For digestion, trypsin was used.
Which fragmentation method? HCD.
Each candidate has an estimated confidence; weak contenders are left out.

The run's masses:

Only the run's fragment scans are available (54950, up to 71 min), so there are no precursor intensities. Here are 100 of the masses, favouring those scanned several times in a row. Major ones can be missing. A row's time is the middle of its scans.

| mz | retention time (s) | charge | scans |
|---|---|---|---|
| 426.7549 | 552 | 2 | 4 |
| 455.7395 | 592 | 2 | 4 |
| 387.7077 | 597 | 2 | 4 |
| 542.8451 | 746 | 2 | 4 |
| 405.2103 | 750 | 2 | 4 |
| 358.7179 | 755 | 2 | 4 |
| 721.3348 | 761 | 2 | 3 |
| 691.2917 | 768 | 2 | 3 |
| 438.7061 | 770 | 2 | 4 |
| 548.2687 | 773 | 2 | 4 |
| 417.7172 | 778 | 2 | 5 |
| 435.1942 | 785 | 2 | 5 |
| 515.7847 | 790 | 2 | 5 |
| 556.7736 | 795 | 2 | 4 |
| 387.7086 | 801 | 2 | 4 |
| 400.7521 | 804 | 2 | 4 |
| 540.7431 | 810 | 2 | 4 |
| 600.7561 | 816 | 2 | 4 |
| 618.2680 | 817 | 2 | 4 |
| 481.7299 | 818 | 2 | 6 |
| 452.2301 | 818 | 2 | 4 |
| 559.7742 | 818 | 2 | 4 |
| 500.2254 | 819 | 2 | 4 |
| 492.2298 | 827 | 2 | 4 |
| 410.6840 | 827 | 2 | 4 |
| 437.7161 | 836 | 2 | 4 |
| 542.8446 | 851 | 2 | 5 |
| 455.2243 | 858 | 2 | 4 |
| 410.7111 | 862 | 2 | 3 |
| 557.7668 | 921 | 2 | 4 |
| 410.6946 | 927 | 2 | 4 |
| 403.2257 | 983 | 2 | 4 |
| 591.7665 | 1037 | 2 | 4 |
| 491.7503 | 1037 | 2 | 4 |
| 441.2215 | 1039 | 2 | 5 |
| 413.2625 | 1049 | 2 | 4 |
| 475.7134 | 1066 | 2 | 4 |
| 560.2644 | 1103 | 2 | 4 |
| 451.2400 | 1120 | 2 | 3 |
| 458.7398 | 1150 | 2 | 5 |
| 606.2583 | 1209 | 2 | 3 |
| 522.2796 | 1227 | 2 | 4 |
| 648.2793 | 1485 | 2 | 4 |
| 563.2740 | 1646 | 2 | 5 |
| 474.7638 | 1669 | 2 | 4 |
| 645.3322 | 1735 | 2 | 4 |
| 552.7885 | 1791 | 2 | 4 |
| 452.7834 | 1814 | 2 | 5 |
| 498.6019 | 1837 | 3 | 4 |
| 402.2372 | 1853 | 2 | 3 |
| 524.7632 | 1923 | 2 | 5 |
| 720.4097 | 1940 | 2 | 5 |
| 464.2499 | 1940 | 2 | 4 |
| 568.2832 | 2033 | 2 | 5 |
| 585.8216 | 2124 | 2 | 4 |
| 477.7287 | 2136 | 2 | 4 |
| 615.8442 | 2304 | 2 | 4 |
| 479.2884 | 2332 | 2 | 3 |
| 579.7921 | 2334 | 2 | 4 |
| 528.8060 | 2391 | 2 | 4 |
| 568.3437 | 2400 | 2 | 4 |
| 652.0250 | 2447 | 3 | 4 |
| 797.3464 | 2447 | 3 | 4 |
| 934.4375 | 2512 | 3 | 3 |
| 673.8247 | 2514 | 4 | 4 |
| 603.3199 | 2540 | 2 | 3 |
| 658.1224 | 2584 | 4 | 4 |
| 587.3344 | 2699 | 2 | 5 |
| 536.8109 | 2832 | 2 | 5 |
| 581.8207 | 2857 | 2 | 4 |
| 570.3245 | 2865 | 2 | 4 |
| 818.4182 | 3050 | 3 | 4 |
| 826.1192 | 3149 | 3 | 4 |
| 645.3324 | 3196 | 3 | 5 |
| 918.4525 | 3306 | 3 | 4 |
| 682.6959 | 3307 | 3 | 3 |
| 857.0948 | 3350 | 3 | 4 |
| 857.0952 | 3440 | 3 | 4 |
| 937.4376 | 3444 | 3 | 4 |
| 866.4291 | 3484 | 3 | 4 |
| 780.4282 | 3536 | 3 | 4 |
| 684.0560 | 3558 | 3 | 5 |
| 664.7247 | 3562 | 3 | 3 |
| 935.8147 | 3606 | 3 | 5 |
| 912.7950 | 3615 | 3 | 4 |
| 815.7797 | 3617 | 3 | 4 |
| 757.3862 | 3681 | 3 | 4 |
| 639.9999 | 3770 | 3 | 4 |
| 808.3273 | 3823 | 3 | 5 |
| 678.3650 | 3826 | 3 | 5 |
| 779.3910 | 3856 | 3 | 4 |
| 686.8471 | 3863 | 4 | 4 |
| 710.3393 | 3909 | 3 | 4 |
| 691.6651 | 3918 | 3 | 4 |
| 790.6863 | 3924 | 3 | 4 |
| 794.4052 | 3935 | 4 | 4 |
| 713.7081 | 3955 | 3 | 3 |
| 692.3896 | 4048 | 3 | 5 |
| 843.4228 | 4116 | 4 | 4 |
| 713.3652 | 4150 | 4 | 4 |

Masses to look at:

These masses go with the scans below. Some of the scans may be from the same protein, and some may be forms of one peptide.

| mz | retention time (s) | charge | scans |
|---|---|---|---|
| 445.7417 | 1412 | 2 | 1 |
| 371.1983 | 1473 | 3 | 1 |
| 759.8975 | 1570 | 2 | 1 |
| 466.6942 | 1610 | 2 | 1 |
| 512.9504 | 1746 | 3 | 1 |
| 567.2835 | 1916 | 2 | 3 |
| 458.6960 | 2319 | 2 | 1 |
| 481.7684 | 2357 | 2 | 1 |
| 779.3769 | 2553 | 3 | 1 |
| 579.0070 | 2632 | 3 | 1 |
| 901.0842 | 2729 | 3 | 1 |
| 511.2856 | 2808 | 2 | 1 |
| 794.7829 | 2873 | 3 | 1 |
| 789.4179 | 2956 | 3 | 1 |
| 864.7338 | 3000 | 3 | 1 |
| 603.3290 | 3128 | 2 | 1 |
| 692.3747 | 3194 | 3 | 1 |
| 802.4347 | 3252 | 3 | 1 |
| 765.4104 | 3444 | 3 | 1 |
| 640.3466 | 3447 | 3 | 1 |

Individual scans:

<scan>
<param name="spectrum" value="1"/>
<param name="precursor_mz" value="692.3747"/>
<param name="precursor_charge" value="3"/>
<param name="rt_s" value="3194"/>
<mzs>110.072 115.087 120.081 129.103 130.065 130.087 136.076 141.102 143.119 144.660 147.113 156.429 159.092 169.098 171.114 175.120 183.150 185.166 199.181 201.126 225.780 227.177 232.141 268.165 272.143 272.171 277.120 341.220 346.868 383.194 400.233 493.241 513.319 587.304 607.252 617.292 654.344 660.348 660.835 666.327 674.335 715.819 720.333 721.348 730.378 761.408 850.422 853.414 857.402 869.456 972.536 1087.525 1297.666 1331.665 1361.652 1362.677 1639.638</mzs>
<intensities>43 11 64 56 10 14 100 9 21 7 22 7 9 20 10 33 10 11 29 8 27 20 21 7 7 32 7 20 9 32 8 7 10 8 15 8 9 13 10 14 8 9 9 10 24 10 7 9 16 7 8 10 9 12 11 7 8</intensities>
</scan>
Ion assignments:
y1 +R	175.120
y2 +G	232.141
y5 +MED	607.252
y6 +I	720.333
y7 +H	857.402
y11^2+	666.327
y12^2+ +K	730.378
b2 +LL	227.177
a2	199.181
int(EF)	277.120
imm. H	110.072
imm. F	120.081
imm. Y	136.076
Candidate: LLEFIKPTYIHIMEDGR
Match confidence: secure
Alternatives: nothing close

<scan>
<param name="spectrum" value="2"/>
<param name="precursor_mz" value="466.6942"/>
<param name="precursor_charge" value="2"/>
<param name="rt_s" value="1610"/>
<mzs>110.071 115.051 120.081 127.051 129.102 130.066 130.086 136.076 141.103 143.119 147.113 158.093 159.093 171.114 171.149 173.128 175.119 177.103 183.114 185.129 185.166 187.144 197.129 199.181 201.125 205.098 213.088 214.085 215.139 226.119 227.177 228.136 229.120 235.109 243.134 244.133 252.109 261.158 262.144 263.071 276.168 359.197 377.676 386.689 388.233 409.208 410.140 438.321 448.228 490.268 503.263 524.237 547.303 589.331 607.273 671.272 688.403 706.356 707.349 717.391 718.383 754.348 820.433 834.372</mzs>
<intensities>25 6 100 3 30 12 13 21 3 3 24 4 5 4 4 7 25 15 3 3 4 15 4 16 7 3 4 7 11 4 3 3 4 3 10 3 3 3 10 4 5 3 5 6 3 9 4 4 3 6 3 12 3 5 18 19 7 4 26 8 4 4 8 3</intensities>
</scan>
Ion assignments:
y1 +K	147.113
y2 +D	262.144
y3 +F	409.208
y4 +D	524.237
y5 +M(+15.99)	671.272
b2 +GG	115.051
y1-H2O	129.102
y1-NH3	130.086
y2-H2O	244.133
y5-CH4SO	607.273
int(FM(+15.99)D)	410.140
imm. F	120.081
Candidate: GGFM(+15.99)DFDK
Match confidence: secure
Alternatives: nothing close

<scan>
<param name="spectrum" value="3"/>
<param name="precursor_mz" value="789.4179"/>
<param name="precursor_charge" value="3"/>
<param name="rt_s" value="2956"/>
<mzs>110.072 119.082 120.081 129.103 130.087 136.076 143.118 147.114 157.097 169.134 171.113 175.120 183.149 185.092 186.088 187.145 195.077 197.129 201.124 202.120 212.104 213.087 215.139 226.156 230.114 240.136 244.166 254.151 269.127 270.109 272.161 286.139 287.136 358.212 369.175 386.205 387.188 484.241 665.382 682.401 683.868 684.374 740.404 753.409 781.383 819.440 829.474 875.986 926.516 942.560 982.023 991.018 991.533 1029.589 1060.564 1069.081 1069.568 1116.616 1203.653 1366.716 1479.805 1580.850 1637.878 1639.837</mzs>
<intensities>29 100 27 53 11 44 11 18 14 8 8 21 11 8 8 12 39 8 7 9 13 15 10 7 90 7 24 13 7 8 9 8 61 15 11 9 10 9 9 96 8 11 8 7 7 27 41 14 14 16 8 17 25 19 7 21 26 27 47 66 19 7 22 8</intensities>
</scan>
Ion assignments:
y1 +K	147.114
y2 +P	244.166
y6	682.401
y7 +F	829.474
y8 +L	942.560
y9 +S	1029.589
y10 +S	1116.616
y11 +S	1203.653
y12 +Y	1366.716
y12^2+	683.868
y13 +I	1479.805
y13^2+	740.404
y14 +T	1580.850
y15 +G	1637.878
y15^2+	819.440
y16^2+ +L	875.986
y17^2+ +T	926.516
y18^2+ +E	991.018
y20^2+ +GV	1069.081
b2 +TQ	230.114
b3 +G	287.136
b4 +V	386.205
y1-H2O	129.103
y1-NH3	130.087
y2-H2O	226.156
y6-NH3	665.382
y18-H2O^2+	982.023
y20-NH3^2+	1060.564
b2-H2O	212.104
b2-NH3	213.087
b3-H2O	269.127
b3-NH3	270.109
b4-NH3	369.175
a2	202.120
a4	358.212
int(LG-CO)	143.118
int(GV)	157.097
int(LG)	171.113
int(QG)	186.088
int(TL-CO)	187.145
int(TL-H2O)	197.129
int(SL)	201.124
int(TL)	215.139
int(TLG-H2O)	254.151
int(TLG)	272.161
int(GVE)	286.139
int(GVET)	387.188
imm. F	120.081
imm. Y	136.076
y12^2+ iso1	684.374
Candidate: TQGVETLGTIYSSSLFPNRAPK
Match confidence: secure
Alternatives: nothing close

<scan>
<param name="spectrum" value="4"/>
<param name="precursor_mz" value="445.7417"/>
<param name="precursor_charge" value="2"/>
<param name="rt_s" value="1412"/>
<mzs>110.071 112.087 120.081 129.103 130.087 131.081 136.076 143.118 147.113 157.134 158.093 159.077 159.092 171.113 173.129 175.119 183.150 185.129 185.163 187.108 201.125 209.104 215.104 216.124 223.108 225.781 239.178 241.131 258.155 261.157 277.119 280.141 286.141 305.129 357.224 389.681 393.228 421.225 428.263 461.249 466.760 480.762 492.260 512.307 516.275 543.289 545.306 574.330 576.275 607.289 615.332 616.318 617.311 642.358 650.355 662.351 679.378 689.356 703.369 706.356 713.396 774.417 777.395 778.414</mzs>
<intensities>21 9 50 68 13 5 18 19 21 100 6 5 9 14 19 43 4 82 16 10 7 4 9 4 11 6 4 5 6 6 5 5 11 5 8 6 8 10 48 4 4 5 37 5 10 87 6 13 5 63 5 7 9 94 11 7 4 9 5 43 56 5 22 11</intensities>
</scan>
Ion assignments:
y1 +R	175.119
y3 +VM(+15.99)	421.225
y4 +A	492.260
y5 +D	607.289
y6 +V	706.356
y7 +A	777.395
b2 +LA	185.129
y1-NH3	158.093
y2-CH4SO	258.155
y2-NH3	305.129
y3-CH4SO	357.224
y4-CH4SO	428.263
y5-CH4SO	543.289
y6-CH4SO	642.358
y7-CH4SO	713.396
a2	157.134
int(AVD)	286.141
imm. R-NH3	112.087
Candidate: LAVDAVM(+15.99)R
Match confidence: secure
Alternatives: nothing close

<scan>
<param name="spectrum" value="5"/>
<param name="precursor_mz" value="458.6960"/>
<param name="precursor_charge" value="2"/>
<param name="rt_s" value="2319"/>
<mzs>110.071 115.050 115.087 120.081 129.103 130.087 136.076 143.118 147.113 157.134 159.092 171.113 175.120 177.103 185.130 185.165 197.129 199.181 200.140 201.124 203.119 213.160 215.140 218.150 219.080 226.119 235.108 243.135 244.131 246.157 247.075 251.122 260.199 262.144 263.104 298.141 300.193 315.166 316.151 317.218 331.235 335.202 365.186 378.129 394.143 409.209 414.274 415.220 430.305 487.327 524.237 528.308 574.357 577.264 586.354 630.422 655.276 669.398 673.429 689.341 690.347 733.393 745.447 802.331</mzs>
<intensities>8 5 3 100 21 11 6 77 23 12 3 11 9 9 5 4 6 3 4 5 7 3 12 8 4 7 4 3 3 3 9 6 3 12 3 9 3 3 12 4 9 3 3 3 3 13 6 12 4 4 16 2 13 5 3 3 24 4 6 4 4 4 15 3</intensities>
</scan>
Against scan 2, the neutral mass is about 16.00 Da lighter. Recurring here: scan 2's b2, y1, y3 and y4. Moved by the same mass: that scan's y5 to 655.276.
Ion assignments:
y1 +K	147.113
y3 +FD	409.209
y4 +D	524.237
y5 +M	655.276
b2 +GG	115.050
y1-H2O	129.103
y1-NH3	130.087
y2-H2O	244.131
int(DFD)	378.129
int(FMD)	394.143
imm. F	120.081
Candidate: GGFMDFDK
Match confidence: secure
Alternatives: nothing close

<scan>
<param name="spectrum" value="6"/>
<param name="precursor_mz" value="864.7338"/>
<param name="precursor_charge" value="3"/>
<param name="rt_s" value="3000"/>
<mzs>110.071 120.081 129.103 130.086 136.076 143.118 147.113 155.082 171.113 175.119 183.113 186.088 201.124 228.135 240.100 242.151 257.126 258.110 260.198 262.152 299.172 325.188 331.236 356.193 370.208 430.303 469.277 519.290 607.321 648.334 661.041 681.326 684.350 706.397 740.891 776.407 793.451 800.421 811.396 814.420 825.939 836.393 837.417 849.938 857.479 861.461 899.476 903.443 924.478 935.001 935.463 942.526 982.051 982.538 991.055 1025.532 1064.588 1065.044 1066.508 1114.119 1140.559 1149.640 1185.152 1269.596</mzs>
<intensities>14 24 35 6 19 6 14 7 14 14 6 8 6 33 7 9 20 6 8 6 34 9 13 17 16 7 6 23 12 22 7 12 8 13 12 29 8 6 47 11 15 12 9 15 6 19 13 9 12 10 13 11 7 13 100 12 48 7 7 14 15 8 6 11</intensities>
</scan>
Ion assignments:
y1 +R	175.119
y2 +S	262.152
y5 +GSI	519.290
y6 +E	648.334
y7 +Y	811.396
y8 +L	924.478
y9 +T	1025.532
y10 +D	1140.559
y11 +E	1269.596
b8	836.393
b9 +V	935.463
b10 +M	1066.508
int(PPQGNI)	607.321
imm. Y	136.076
Candidate: NDPPQGNIVMEQEDTLYEGSISR
Match confidence: secure
Alternatives: nothing close

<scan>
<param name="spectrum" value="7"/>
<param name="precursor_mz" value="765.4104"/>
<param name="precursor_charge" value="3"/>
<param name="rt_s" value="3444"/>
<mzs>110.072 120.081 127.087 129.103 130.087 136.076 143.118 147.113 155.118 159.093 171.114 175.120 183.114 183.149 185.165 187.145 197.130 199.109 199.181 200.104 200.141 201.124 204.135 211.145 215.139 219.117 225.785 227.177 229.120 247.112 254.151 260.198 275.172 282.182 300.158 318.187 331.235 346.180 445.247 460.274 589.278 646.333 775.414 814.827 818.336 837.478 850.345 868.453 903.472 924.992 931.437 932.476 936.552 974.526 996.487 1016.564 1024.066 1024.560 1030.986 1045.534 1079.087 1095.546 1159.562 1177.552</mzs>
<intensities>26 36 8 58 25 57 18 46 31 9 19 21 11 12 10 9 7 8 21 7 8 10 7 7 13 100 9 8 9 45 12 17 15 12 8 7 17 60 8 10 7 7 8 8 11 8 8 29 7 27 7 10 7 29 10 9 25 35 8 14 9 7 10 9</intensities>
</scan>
Ion assignments:
y1 +K	147.113
y2 +L	260.198
y3 +A	331.235
y4 +E	460.274
y14^2+	775.414
y16^2+ +GE	868.453
y17^2+ +L	924.992
y18^2+ +V	974.526
y19^2+ +V	1024.066
b2 +M(+15.99)V	247.112
b3 +V	346.180
b4 +V	445.247
y1-H2O	129.103
y1-NH3	130.087
b2-CH4SO	183.114
b3-CH4SO	282.182
a2	219.117
a3	318.187
int(LG-CO)	143.118
int(LG)	171.114
int(SL)	201.124
int(VE)	229.120
int(LGE)	300.158
imm. Y	136.076
y19^2+ iso1	1024.560
Candidate: M(+15.99)VVVLGELGGRDEYSLVEALK selected as M+1
Match confidence: probable
Alternatives: nothing close

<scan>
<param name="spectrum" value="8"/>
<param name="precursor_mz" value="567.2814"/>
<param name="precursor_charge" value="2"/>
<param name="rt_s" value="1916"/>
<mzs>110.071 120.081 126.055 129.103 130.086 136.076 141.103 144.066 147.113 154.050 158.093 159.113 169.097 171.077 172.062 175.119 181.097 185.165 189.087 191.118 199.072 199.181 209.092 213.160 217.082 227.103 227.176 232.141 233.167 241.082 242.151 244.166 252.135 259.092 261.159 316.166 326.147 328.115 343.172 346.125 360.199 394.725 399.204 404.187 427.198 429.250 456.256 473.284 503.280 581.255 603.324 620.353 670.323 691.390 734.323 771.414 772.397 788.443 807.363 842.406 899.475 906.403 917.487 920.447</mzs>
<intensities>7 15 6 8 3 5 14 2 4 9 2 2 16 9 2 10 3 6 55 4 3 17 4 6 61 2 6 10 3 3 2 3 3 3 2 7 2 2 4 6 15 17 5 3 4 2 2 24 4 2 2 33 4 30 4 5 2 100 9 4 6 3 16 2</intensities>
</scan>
Ion assignments:
y1 +R	175.119
y2 +G	232.141
y3 +Q	360.199
y4 +L	473.284
y5 +F	620.353
y6 +A	691.390
y7 +P	788.443
y7^2+	394.725
y8 +E	917.487
b2 +SE	217.082
b3 +E	346.125
y1-NH3	158.093
y3-NH3	343.172
y4-NH3	456.256
y5-NH3	603.324
y7-NH3	771.414
y8-H2O	899.475
b2-H2O	199.072
b3-H2O	328.115
a2	189.087
int(PA-CO)	141.103
int(PA)	169.097
int(EP-H2O)	209.092
int(EP)	227.103
int(FL-CO)	233.167
int(EE-H2O)	241.082
int(LQ)	242.151
int(EE)	259.092
int(FL)	261.159
int(PAF)	316.166
int(PAFL)	429.250
imm. F	120.081
Candidate: SEEPAFLQGR
Match confidence: secure
Alternatives: nothing close

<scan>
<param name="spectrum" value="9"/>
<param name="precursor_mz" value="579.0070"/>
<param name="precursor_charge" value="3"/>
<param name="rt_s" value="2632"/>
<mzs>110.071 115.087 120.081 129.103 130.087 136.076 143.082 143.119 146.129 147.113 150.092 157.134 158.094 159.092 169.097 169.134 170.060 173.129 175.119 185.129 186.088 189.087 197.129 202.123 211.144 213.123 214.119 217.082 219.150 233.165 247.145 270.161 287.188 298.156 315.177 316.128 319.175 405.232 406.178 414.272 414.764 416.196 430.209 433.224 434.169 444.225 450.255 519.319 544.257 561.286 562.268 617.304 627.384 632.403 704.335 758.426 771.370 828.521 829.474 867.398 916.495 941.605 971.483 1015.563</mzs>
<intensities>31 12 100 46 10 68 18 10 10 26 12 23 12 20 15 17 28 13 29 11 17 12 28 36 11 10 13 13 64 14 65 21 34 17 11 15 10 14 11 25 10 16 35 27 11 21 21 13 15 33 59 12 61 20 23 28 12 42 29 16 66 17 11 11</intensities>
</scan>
Ion assignments:
y1 +K	147.113
y5	519.319
y6 +L	632.403
y8 +PV	828.521
y8^2+	414.764
y9 +L	941.605
b2 +VN	214.119
y1-H2O	129.103
y1-NH3	130.087
imm. H	110.071
Candidate: VNTQTHLLPVLATSIK
Match confidence: probable
Alternatives: nothing close
Looks chimeric with: AAVSAMPELLR, charge 2, m/z 579.32; its peaks: b2 143.082, y1 175.119, y5 627.384, y6 758.426, y8 916.495, y9 1015.563

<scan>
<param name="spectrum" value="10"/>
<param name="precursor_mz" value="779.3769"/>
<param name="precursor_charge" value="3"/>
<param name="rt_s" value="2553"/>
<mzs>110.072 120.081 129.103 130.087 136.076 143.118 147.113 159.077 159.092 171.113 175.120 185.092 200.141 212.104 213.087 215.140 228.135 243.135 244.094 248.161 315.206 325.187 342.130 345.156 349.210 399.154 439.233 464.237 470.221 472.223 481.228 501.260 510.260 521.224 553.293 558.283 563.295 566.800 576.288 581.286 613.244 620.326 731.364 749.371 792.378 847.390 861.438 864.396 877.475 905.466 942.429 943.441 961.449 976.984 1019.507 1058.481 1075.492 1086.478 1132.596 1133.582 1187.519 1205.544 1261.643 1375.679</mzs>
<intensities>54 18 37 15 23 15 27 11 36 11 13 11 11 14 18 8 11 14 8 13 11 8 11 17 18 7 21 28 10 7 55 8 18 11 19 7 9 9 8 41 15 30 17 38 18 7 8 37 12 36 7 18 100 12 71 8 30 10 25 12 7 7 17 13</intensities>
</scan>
Ion assignments:
y1 +K	147.113
y2 +T	248.161
y3 +T	349.210
y4 +D	464.237
y6 +GV	620.326
y7 +E	749.371
y8 +D	864.396
y9 +P	961.449
y9^2+	481.228
y10 +N	1075.492
b2 +TG	159.077
b3 +W	345.156
b5 +VH	581.286
b7 +PN	792.378
b8 +I	905.466
b9 +N	1019.507
b9^2+	510.260
b10 +L	1132.596
b10^2+	566.800
b11 +E	1261.643
b12 +N	1375.679
y1-H2O	129.103
y1-NH3	130.087
y7-H2O	731.364
y9-H2O	943.441
y9-H2O^2+	472.223
y11-NH3	1187.519
b10-NH3^2+	558.283
a5	553.293
a8	877.475
int(PD-CO)	185.092
int(NI-CO)	200.141
int(PN)	212.104
int(PD)	213.087
int(LE-CO)	215.140
int(NI)	228.135
int(LE)	243.135
int(EN)	244.094
int(PNI)	325.187
int(PDE)	342.130
int(PDEG)	399.154
int(PNIN)	439.233
int(PDEGVD)	613.244
imm. H	110.072
imm. W	159.092
Candidate: TGWVHPNINLENPDEGVDTTK
Match confidence: secure
Alternatives: nothing close

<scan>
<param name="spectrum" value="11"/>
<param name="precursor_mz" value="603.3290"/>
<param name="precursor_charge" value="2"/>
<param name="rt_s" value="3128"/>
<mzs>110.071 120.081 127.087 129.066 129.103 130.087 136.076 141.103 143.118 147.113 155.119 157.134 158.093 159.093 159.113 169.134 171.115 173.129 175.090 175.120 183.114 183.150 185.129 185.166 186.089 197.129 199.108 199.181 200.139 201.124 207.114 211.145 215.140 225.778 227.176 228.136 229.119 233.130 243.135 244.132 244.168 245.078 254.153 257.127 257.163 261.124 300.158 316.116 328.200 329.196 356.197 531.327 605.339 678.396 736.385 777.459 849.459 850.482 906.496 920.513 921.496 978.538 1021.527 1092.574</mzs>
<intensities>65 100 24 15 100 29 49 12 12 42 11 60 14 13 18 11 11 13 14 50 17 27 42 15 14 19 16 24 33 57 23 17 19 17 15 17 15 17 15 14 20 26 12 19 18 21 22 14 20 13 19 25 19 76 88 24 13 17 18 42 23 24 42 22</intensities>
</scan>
Ion assignments:
y1 +R	175.120
y5	531.327
y6 +F	678.396
y7 +V	777.459
y9 +DE	1021.527
y10 +A	1092.574
b2 +LA	185.129
b3 +D	300.158
y1-NH3	158.093
y5-H2O^2+	257.163
a2	157.134
int(ADE)	316.116
imm. F	120.081
Candidate: LADEVFSIVGR
Match confidence: secure
Alternatives: nothing close

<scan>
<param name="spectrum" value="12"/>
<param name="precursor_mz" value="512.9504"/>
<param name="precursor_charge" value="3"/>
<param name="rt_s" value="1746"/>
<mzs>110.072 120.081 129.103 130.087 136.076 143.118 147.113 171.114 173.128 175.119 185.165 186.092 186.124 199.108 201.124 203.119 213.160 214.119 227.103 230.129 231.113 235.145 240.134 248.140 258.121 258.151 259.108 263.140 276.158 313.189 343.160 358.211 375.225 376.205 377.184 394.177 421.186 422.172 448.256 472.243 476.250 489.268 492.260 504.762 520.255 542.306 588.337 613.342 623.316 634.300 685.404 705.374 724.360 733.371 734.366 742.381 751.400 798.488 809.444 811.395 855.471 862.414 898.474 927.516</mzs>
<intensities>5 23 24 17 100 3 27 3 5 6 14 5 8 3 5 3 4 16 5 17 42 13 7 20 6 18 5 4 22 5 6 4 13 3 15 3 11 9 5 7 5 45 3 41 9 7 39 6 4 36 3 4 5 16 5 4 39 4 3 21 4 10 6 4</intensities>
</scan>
Ion assignments:
y1 +K	147.113
b2 +VT	201.124
y1-H2O	129.103
y1-NH3	130.087
y9-NH3^2+	489.268
a2	173.128
imm. H	110.072
Candidate: VTIDNPHATISQLK
Match confidence: uncertain
Alternatives: nothing close

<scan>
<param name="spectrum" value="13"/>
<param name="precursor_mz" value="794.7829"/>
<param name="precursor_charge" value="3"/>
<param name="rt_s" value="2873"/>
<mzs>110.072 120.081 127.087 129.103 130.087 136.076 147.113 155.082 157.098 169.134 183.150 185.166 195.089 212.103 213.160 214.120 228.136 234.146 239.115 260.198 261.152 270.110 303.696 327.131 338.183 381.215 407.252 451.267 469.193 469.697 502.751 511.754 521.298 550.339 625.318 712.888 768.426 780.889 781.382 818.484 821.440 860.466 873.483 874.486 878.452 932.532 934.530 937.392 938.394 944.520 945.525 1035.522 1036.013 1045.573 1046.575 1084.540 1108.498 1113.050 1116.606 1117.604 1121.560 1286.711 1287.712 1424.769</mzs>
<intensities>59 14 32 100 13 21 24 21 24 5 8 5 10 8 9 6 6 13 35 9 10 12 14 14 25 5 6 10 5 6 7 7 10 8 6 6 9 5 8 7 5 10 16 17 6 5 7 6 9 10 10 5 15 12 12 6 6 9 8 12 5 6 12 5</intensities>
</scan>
Ion assignments:
y1 +K	147.113
y2 +S	234.146
y3 +F	381.215
y7	818.484
y8 +N	932.532
y14^2+	768.426
y16^2+ +PS	860.466
b2 +TH	239.115
b3 +V	338.183
b4 +L	451.267
b5 +V	550.339
y1-H2O	129.103
y1-NH3	130.087
imm. H	110.072
imm. F	120.081
Candidate: THVLVLPSPAQGHINPIVQFSK
Match confidence: secure
Alternatives: nothing close
Looks chimeric with: GVGPGDFYYHGLATAGNTNNLIK, charge 3, m/z 793.73; its peaks: b2 157.098, b3 214.120, y2 260.198, y8 873.483, y9 944.520, y10 1045.573, y11 1116.606, y13 1286.711

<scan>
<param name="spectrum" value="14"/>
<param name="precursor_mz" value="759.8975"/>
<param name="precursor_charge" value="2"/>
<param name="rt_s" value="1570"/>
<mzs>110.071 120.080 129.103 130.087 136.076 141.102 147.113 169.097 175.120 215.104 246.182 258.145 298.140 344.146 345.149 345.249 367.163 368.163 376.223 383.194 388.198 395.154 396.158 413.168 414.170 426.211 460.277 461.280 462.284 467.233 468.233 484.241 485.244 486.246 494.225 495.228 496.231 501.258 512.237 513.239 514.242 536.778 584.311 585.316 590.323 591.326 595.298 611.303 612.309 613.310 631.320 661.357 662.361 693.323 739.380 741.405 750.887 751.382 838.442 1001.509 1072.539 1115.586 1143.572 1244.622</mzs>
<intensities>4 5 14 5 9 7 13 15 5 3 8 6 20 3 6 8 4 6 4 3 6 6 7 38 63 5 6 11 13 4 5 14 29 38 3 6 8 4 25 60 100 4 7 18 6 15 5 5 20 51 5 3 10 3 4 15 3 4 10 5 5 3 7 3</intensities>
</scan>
Ion assignments:
y1 +K	147.113
y3 +TQ	376.223
b4	426.211
b7 +AEI	739.380
b8 +V	838.442
b9 +Y	1001.509
b9^2+	501.258
b10 +A	1072.539
b10^2+	536.778
b11 +A	1143.572
b12 +T	1244.622
y1-H2O	129.103
y1-NH3	130.087
y2-NH3	258.145
a11	1115.586
p-H2O^2+	750.887
p-NH3^2+	751.382
imm. Y	136.076
Candidate: RPGDAEIVYAATQK
Match confidence: probable
Alternatives: nothing close

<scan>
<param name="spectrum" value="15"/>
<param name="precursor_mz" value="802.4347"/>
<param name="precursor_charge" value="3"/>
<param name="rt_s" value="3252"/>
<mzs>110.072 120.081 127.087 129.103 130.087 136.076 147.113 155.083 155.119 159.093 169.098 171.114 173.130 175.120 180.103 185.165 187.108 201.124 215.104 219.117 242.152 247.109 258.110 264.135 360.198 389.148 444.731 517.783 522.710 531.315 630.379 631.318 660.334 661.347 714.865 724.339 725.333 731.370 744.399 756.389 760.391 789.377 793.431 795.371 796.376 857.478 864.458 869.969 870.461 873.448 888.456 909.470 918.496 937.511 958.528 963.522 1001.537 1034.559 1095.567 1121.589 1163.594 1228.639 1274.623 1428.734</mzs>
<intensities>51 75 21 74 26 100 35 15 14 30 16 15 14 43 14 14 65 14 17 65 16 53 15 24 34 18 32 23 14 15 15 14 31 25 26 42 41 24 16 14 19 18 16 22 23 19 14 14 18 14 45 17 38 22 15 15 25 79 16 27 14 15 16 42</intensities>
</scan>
Ion assignments:
y1 +K	147.113
y3^2+ +VV	173.130
y5 +GE	531.315
y6 +V	630.379
y7 +Y	793.431
y9 +GS	937.511
y10 +P	1034.559
y10^2+	517.783
y11 +E	1163.594
b6	760.391
b7 +Q	888.456
b7^2+	444.731
b8 +L	1001.537
y1-H2O	129.103
y1-NH3	130.087
y12-NH3	1274.623
b20-NH3^2+	1121.589
imm. Y	136.076
Candidate: M(+15.99)LKEELQLLQEPGSYVGEVVK
Match confidence: probable
Alternatives: nothing close

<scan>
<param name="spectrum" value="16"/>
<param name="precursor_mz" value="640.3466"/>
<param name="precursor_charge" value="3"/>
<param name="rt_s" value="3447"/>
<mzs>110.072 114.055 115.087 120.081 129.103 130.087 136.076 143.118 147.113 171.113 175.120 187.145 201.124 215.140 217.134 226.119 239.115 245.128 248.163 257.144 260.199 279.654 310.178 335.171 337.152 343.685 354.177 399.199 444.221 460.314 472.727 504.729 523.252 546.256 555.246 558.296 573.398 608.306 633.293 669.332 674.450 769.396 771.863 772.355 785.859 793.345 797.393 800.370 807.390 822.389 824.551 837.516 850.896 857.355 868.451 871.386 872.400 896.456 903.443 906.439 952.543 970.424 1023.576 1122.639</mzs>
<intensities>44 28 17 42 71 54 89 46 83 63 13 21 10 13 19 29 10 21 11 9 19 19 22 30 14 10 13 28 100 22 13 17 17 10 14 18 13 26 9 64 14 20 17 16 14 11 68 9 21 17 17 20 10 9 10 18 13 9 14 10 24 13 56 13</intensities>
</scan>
Ion assignments:
y1 +K	147.113
y2 +L	260.199
y3^2+ +L	187.145
y4 +S	460.314
y5 +L	573.398
y6 +T	674.450
y7 +Y	837.516
y8 +D	952.543
y9 +A	1023.576
y10 +V	1122.639
b4	444.221
b6 +PQ	669.332
b6^2+	335.171
b7 +Q	797.393
b7^2+	399.199
b8 +V	896.456
y1-H2O	129.103
y1-NH3	130.087
a7	769.396
int(VA-CO)	143.118
int(VA)	171.113
int(LS)	201.124
int(TL)	215.140
int(PQ)	226.119
int(PQQ)	354.177
imm. Y	136.076
Candidate: DRATPQQVADYTLSLLK
Match confidence: secure
Alternatives: nothing close

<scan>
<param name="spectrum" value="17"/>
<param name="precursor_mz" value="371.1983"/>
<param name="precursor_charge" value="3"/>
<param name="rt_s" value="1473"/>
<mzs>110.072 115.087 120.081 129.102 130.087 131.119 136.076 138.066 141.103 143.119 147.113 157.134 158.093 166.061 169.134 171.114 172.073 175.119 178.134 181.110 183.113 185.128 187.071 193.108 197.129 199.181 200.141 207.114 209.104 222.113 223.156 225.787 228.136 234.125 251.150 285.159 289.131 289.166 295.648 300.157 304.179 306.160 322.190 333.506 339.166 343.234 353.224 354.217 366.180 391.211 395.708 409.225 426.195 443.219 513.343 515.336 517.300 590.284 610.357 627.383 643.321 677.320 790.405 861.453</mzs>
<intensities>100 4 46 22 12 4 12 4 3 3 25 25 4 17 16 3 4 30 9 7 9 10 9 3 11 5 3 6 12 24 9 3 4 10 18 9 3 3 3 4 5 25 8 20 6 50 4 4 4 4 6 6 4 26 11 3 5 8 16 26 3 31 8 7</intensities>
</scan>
Ion assignments:
y1 +R	175.119
y2 +M	306.160
y3 +H	443.219
y3^2+	222.113
y4 +F	590.284
y4^2+	295.648
y5 +S	677.320
y5^2+	339.166
y6 +L	790.405
y6^2+	395.708
y7 +A	861.453
y8^3+ +H	333.506
b2 +LH	251.150
b3 +A	322.190
y1-NH3	158.093
y2-NH3	289.131
y3-NH3	426.195
b3-H2O	304.179
a2	223.156
int(AL-CO)	157.134
int(HA-CO)	181.110
int(AL)	185.128
int(HA)	209.104
imm. H	110.072
imm. F	120.081
Candidate: LHALSFHMR
Match confidence: secure
Alternatives: nothing close

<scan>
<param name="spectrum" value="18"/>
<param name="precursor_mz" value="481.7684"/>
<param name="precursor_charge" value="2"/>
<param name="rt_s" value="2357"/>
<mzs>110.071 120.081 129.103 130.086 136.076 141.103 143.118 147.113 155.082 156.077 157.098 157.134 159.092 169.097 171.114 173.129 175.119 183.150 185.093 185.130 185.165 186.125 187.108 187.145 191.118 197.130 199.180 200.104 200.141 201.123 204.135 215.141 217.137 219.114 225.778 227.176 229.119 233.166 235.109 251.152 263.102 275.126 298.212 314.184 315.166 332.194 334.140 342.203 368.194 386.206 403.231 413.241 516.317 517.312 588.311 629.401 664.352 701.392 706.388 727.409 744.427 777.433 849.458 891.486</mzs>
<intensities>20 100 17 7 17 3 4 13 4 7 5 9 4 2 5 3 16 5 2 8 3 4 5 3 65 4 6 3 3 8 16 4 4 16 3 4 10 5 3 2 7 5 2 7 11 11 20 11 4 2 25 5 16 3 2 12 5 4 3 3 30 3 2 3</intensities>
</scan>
Ion assignments:
y1 +K	147.113
y2 +G	204.135
y3 +Q	332.194
y4 +A	403.231
y5 +L	516.317
y6 +L	629.401
y7 +D	744.427
b2 +AF	219.114
b3 +D	334.140
y1-H2O	129.103
y1-NH3	130.086
y2-H2O	186.125
y2-NH3	187.108
y3-H2O	314.184
y3-NH3	315.166
y4-NH3	386.206
a2	191.118
int(LA-CO)	157.134
int(LA)	185.130
int(LL-CO)	199.180
int(AQ)	200.104
int(DL-CO)	201.123
int(LL)	227.176
int(DL)	229.119
int(FD-CO)	235.109
int(FD)	263.102
int(LLA)	298.212
int(DLL)	342.203
int(DLLA)	413.241
imm. F	120.081
Candidate: AFDLLAQGK
Match confidence: secure
Alternatives: nothing close

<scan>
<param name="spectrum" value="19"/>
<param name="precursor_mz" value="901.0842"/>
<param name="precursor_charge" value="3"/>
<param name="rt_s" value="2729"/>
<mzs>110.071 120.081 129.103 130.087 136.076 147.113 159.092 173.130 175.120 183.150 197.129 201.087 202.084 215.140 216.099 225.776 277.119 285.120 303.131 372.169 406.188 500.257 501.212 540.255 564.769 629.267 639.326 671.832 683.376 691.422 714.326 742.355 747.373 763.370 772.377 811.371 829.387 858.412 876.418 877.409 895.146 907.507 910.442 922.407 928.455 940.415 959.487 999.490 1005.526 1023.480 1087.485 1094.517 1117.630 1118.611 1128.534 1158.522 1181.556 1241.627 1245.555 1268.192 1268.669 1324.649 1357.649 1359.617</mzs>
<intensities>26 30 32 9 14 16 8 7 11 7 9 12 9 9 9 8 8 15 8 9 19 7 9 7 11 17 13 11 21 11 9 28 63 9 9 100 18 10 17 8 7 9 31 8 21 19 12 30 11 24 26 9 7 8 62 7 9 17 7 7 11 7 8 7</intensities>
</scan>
Ion assignments:
y1 +K	147.113
y4 +M(+15.99)M(+15.99)V	540.255
y6 +SS	714.326
y7 +P	811.371
y7^2+	406.188
y8 +E	940.415
y9 +F	1087.485
y10 +A	1158.522
y11 +S	1245.555
y23^3+	877.409
b3 +AYH	372.169
b4 +E	501.212
b5 +Q	629.267
b6 +L	742.355
b7 +S	829.387
b8 +V	928.455
b9 +A	999.490
b9^2+	500.257
b10 +E	1128.534
b10^2+	564.769
b11 +I	1241.627
b12^2+ +T	671.832
b14^2+ +NS	772.377
y1-H2O	129.103
y1-NH3	130.087
y7-CH4SO	747.373
y8-CH4SO	876.418
y8-H2O	922.407
y9-CH4SO	1023.480
y10-CH4SO	1094.517
y11-CH4SO	1181.556
b8-H2O	910.442
b12-H2O	1324.649
b14-H2O^2+	763.370
int(IT-H2O)	197.129
int(AE)	201.087
int(NS)	202.084
int(IT)	215.140
int(TN)	216.099
int(FE)	277.119
int(TNS-H2O)	285.120
int(TNS)	303.131
imm. H	110.071
imm. F	120.081
imm. Y	136.076
Candidate: AYHEQLSVAEITNSAFEPSSM(+15.99)M(+15.99)VK
Match confidence: secure
Alternatives: nothing close

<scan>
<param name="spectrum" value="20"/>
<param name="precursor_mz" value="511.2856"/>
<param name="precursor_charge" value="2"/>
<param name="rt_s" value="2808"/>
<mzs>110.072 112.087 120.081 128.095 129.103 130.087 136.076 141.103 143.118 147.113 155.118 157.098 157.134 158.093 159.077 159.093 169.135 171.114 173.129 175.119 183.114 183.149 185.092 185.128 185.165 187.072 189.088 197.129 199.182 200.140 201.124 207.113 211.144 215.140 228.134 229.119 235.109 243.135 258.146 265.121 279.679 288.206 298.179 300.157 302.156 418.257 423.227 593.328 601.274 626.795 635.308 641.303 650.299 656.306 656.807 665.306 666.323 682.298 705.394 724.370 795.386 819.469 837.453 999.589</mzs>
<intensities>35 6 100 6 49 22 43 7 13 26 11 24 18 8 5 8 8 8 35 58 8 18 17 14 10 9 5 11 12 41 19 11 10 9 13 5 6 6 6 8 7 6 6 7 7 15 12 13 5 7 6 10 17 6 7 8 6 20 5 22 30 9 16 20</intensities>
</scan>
Ion assignments:
y1 +R	175.119
y2 +L	288.206
y7	837.453
b2 +IA	185.128
b3 +D	300.157
y1-NH3	158.093
y6-NH3	705.394
a2	157.134
imm. R-NH3	112.087
imm. F	120.081
Candidate: IADFSSLLR
Match confidence: uncertain
Alternatives: nothing close

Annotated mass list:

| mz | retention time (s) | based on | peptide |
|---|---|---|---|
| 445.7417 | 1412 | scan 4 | LAVDAVM(+15.99)R |
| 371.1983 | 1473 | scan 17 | LHALSFHMR |
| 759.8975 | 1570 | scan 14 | RPGDAEIVYAATQK |
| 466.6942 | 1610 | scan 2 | GGFM(+15.99)DFDK |
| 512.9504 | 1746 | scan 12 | VTIDNPHATISQLK (uncertain) |
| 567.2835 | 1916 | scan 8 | SEEPAFLQGR |
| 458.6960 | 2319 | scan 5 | GGFMDFDK |
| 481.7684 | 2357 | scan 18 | AFDLLAQGK |
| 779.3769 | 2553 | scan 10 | TGWVHPNINLENPDEGVDTTK |
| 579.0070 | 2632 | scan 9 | VNTQTHLLPVLATSIK |
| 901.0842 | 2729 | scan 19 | AYHEQLSVAEITNSAFEPSSM(+15.99)M(+15.99)VK |
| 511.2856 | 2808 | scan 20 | IADFSSLLR (only a guess) |
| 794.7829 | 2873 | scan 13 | THVLVLPSPAQGHINPIVQFSK |
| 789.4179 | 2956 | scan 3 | TQGVETLGTIYSSSLFPNRAPK |
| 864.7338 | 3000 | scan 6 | NDPPQGNIVMEQEDTLYEGSISR |
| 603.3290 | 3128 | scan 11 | LADEVFSIVGR |
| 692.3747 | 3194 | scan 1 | LLEFIKPTYIHIMEDGR |
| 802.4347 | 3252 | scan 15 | M(+15.99)LKEELQLLQEPGSYVGEVVK |
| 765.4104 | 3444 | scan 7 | M(+15.99)VVVLGELGGRDEYSLVEALK selected as M+1 |
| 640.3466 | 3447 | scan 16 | DRATPQQVADYTLSLLK |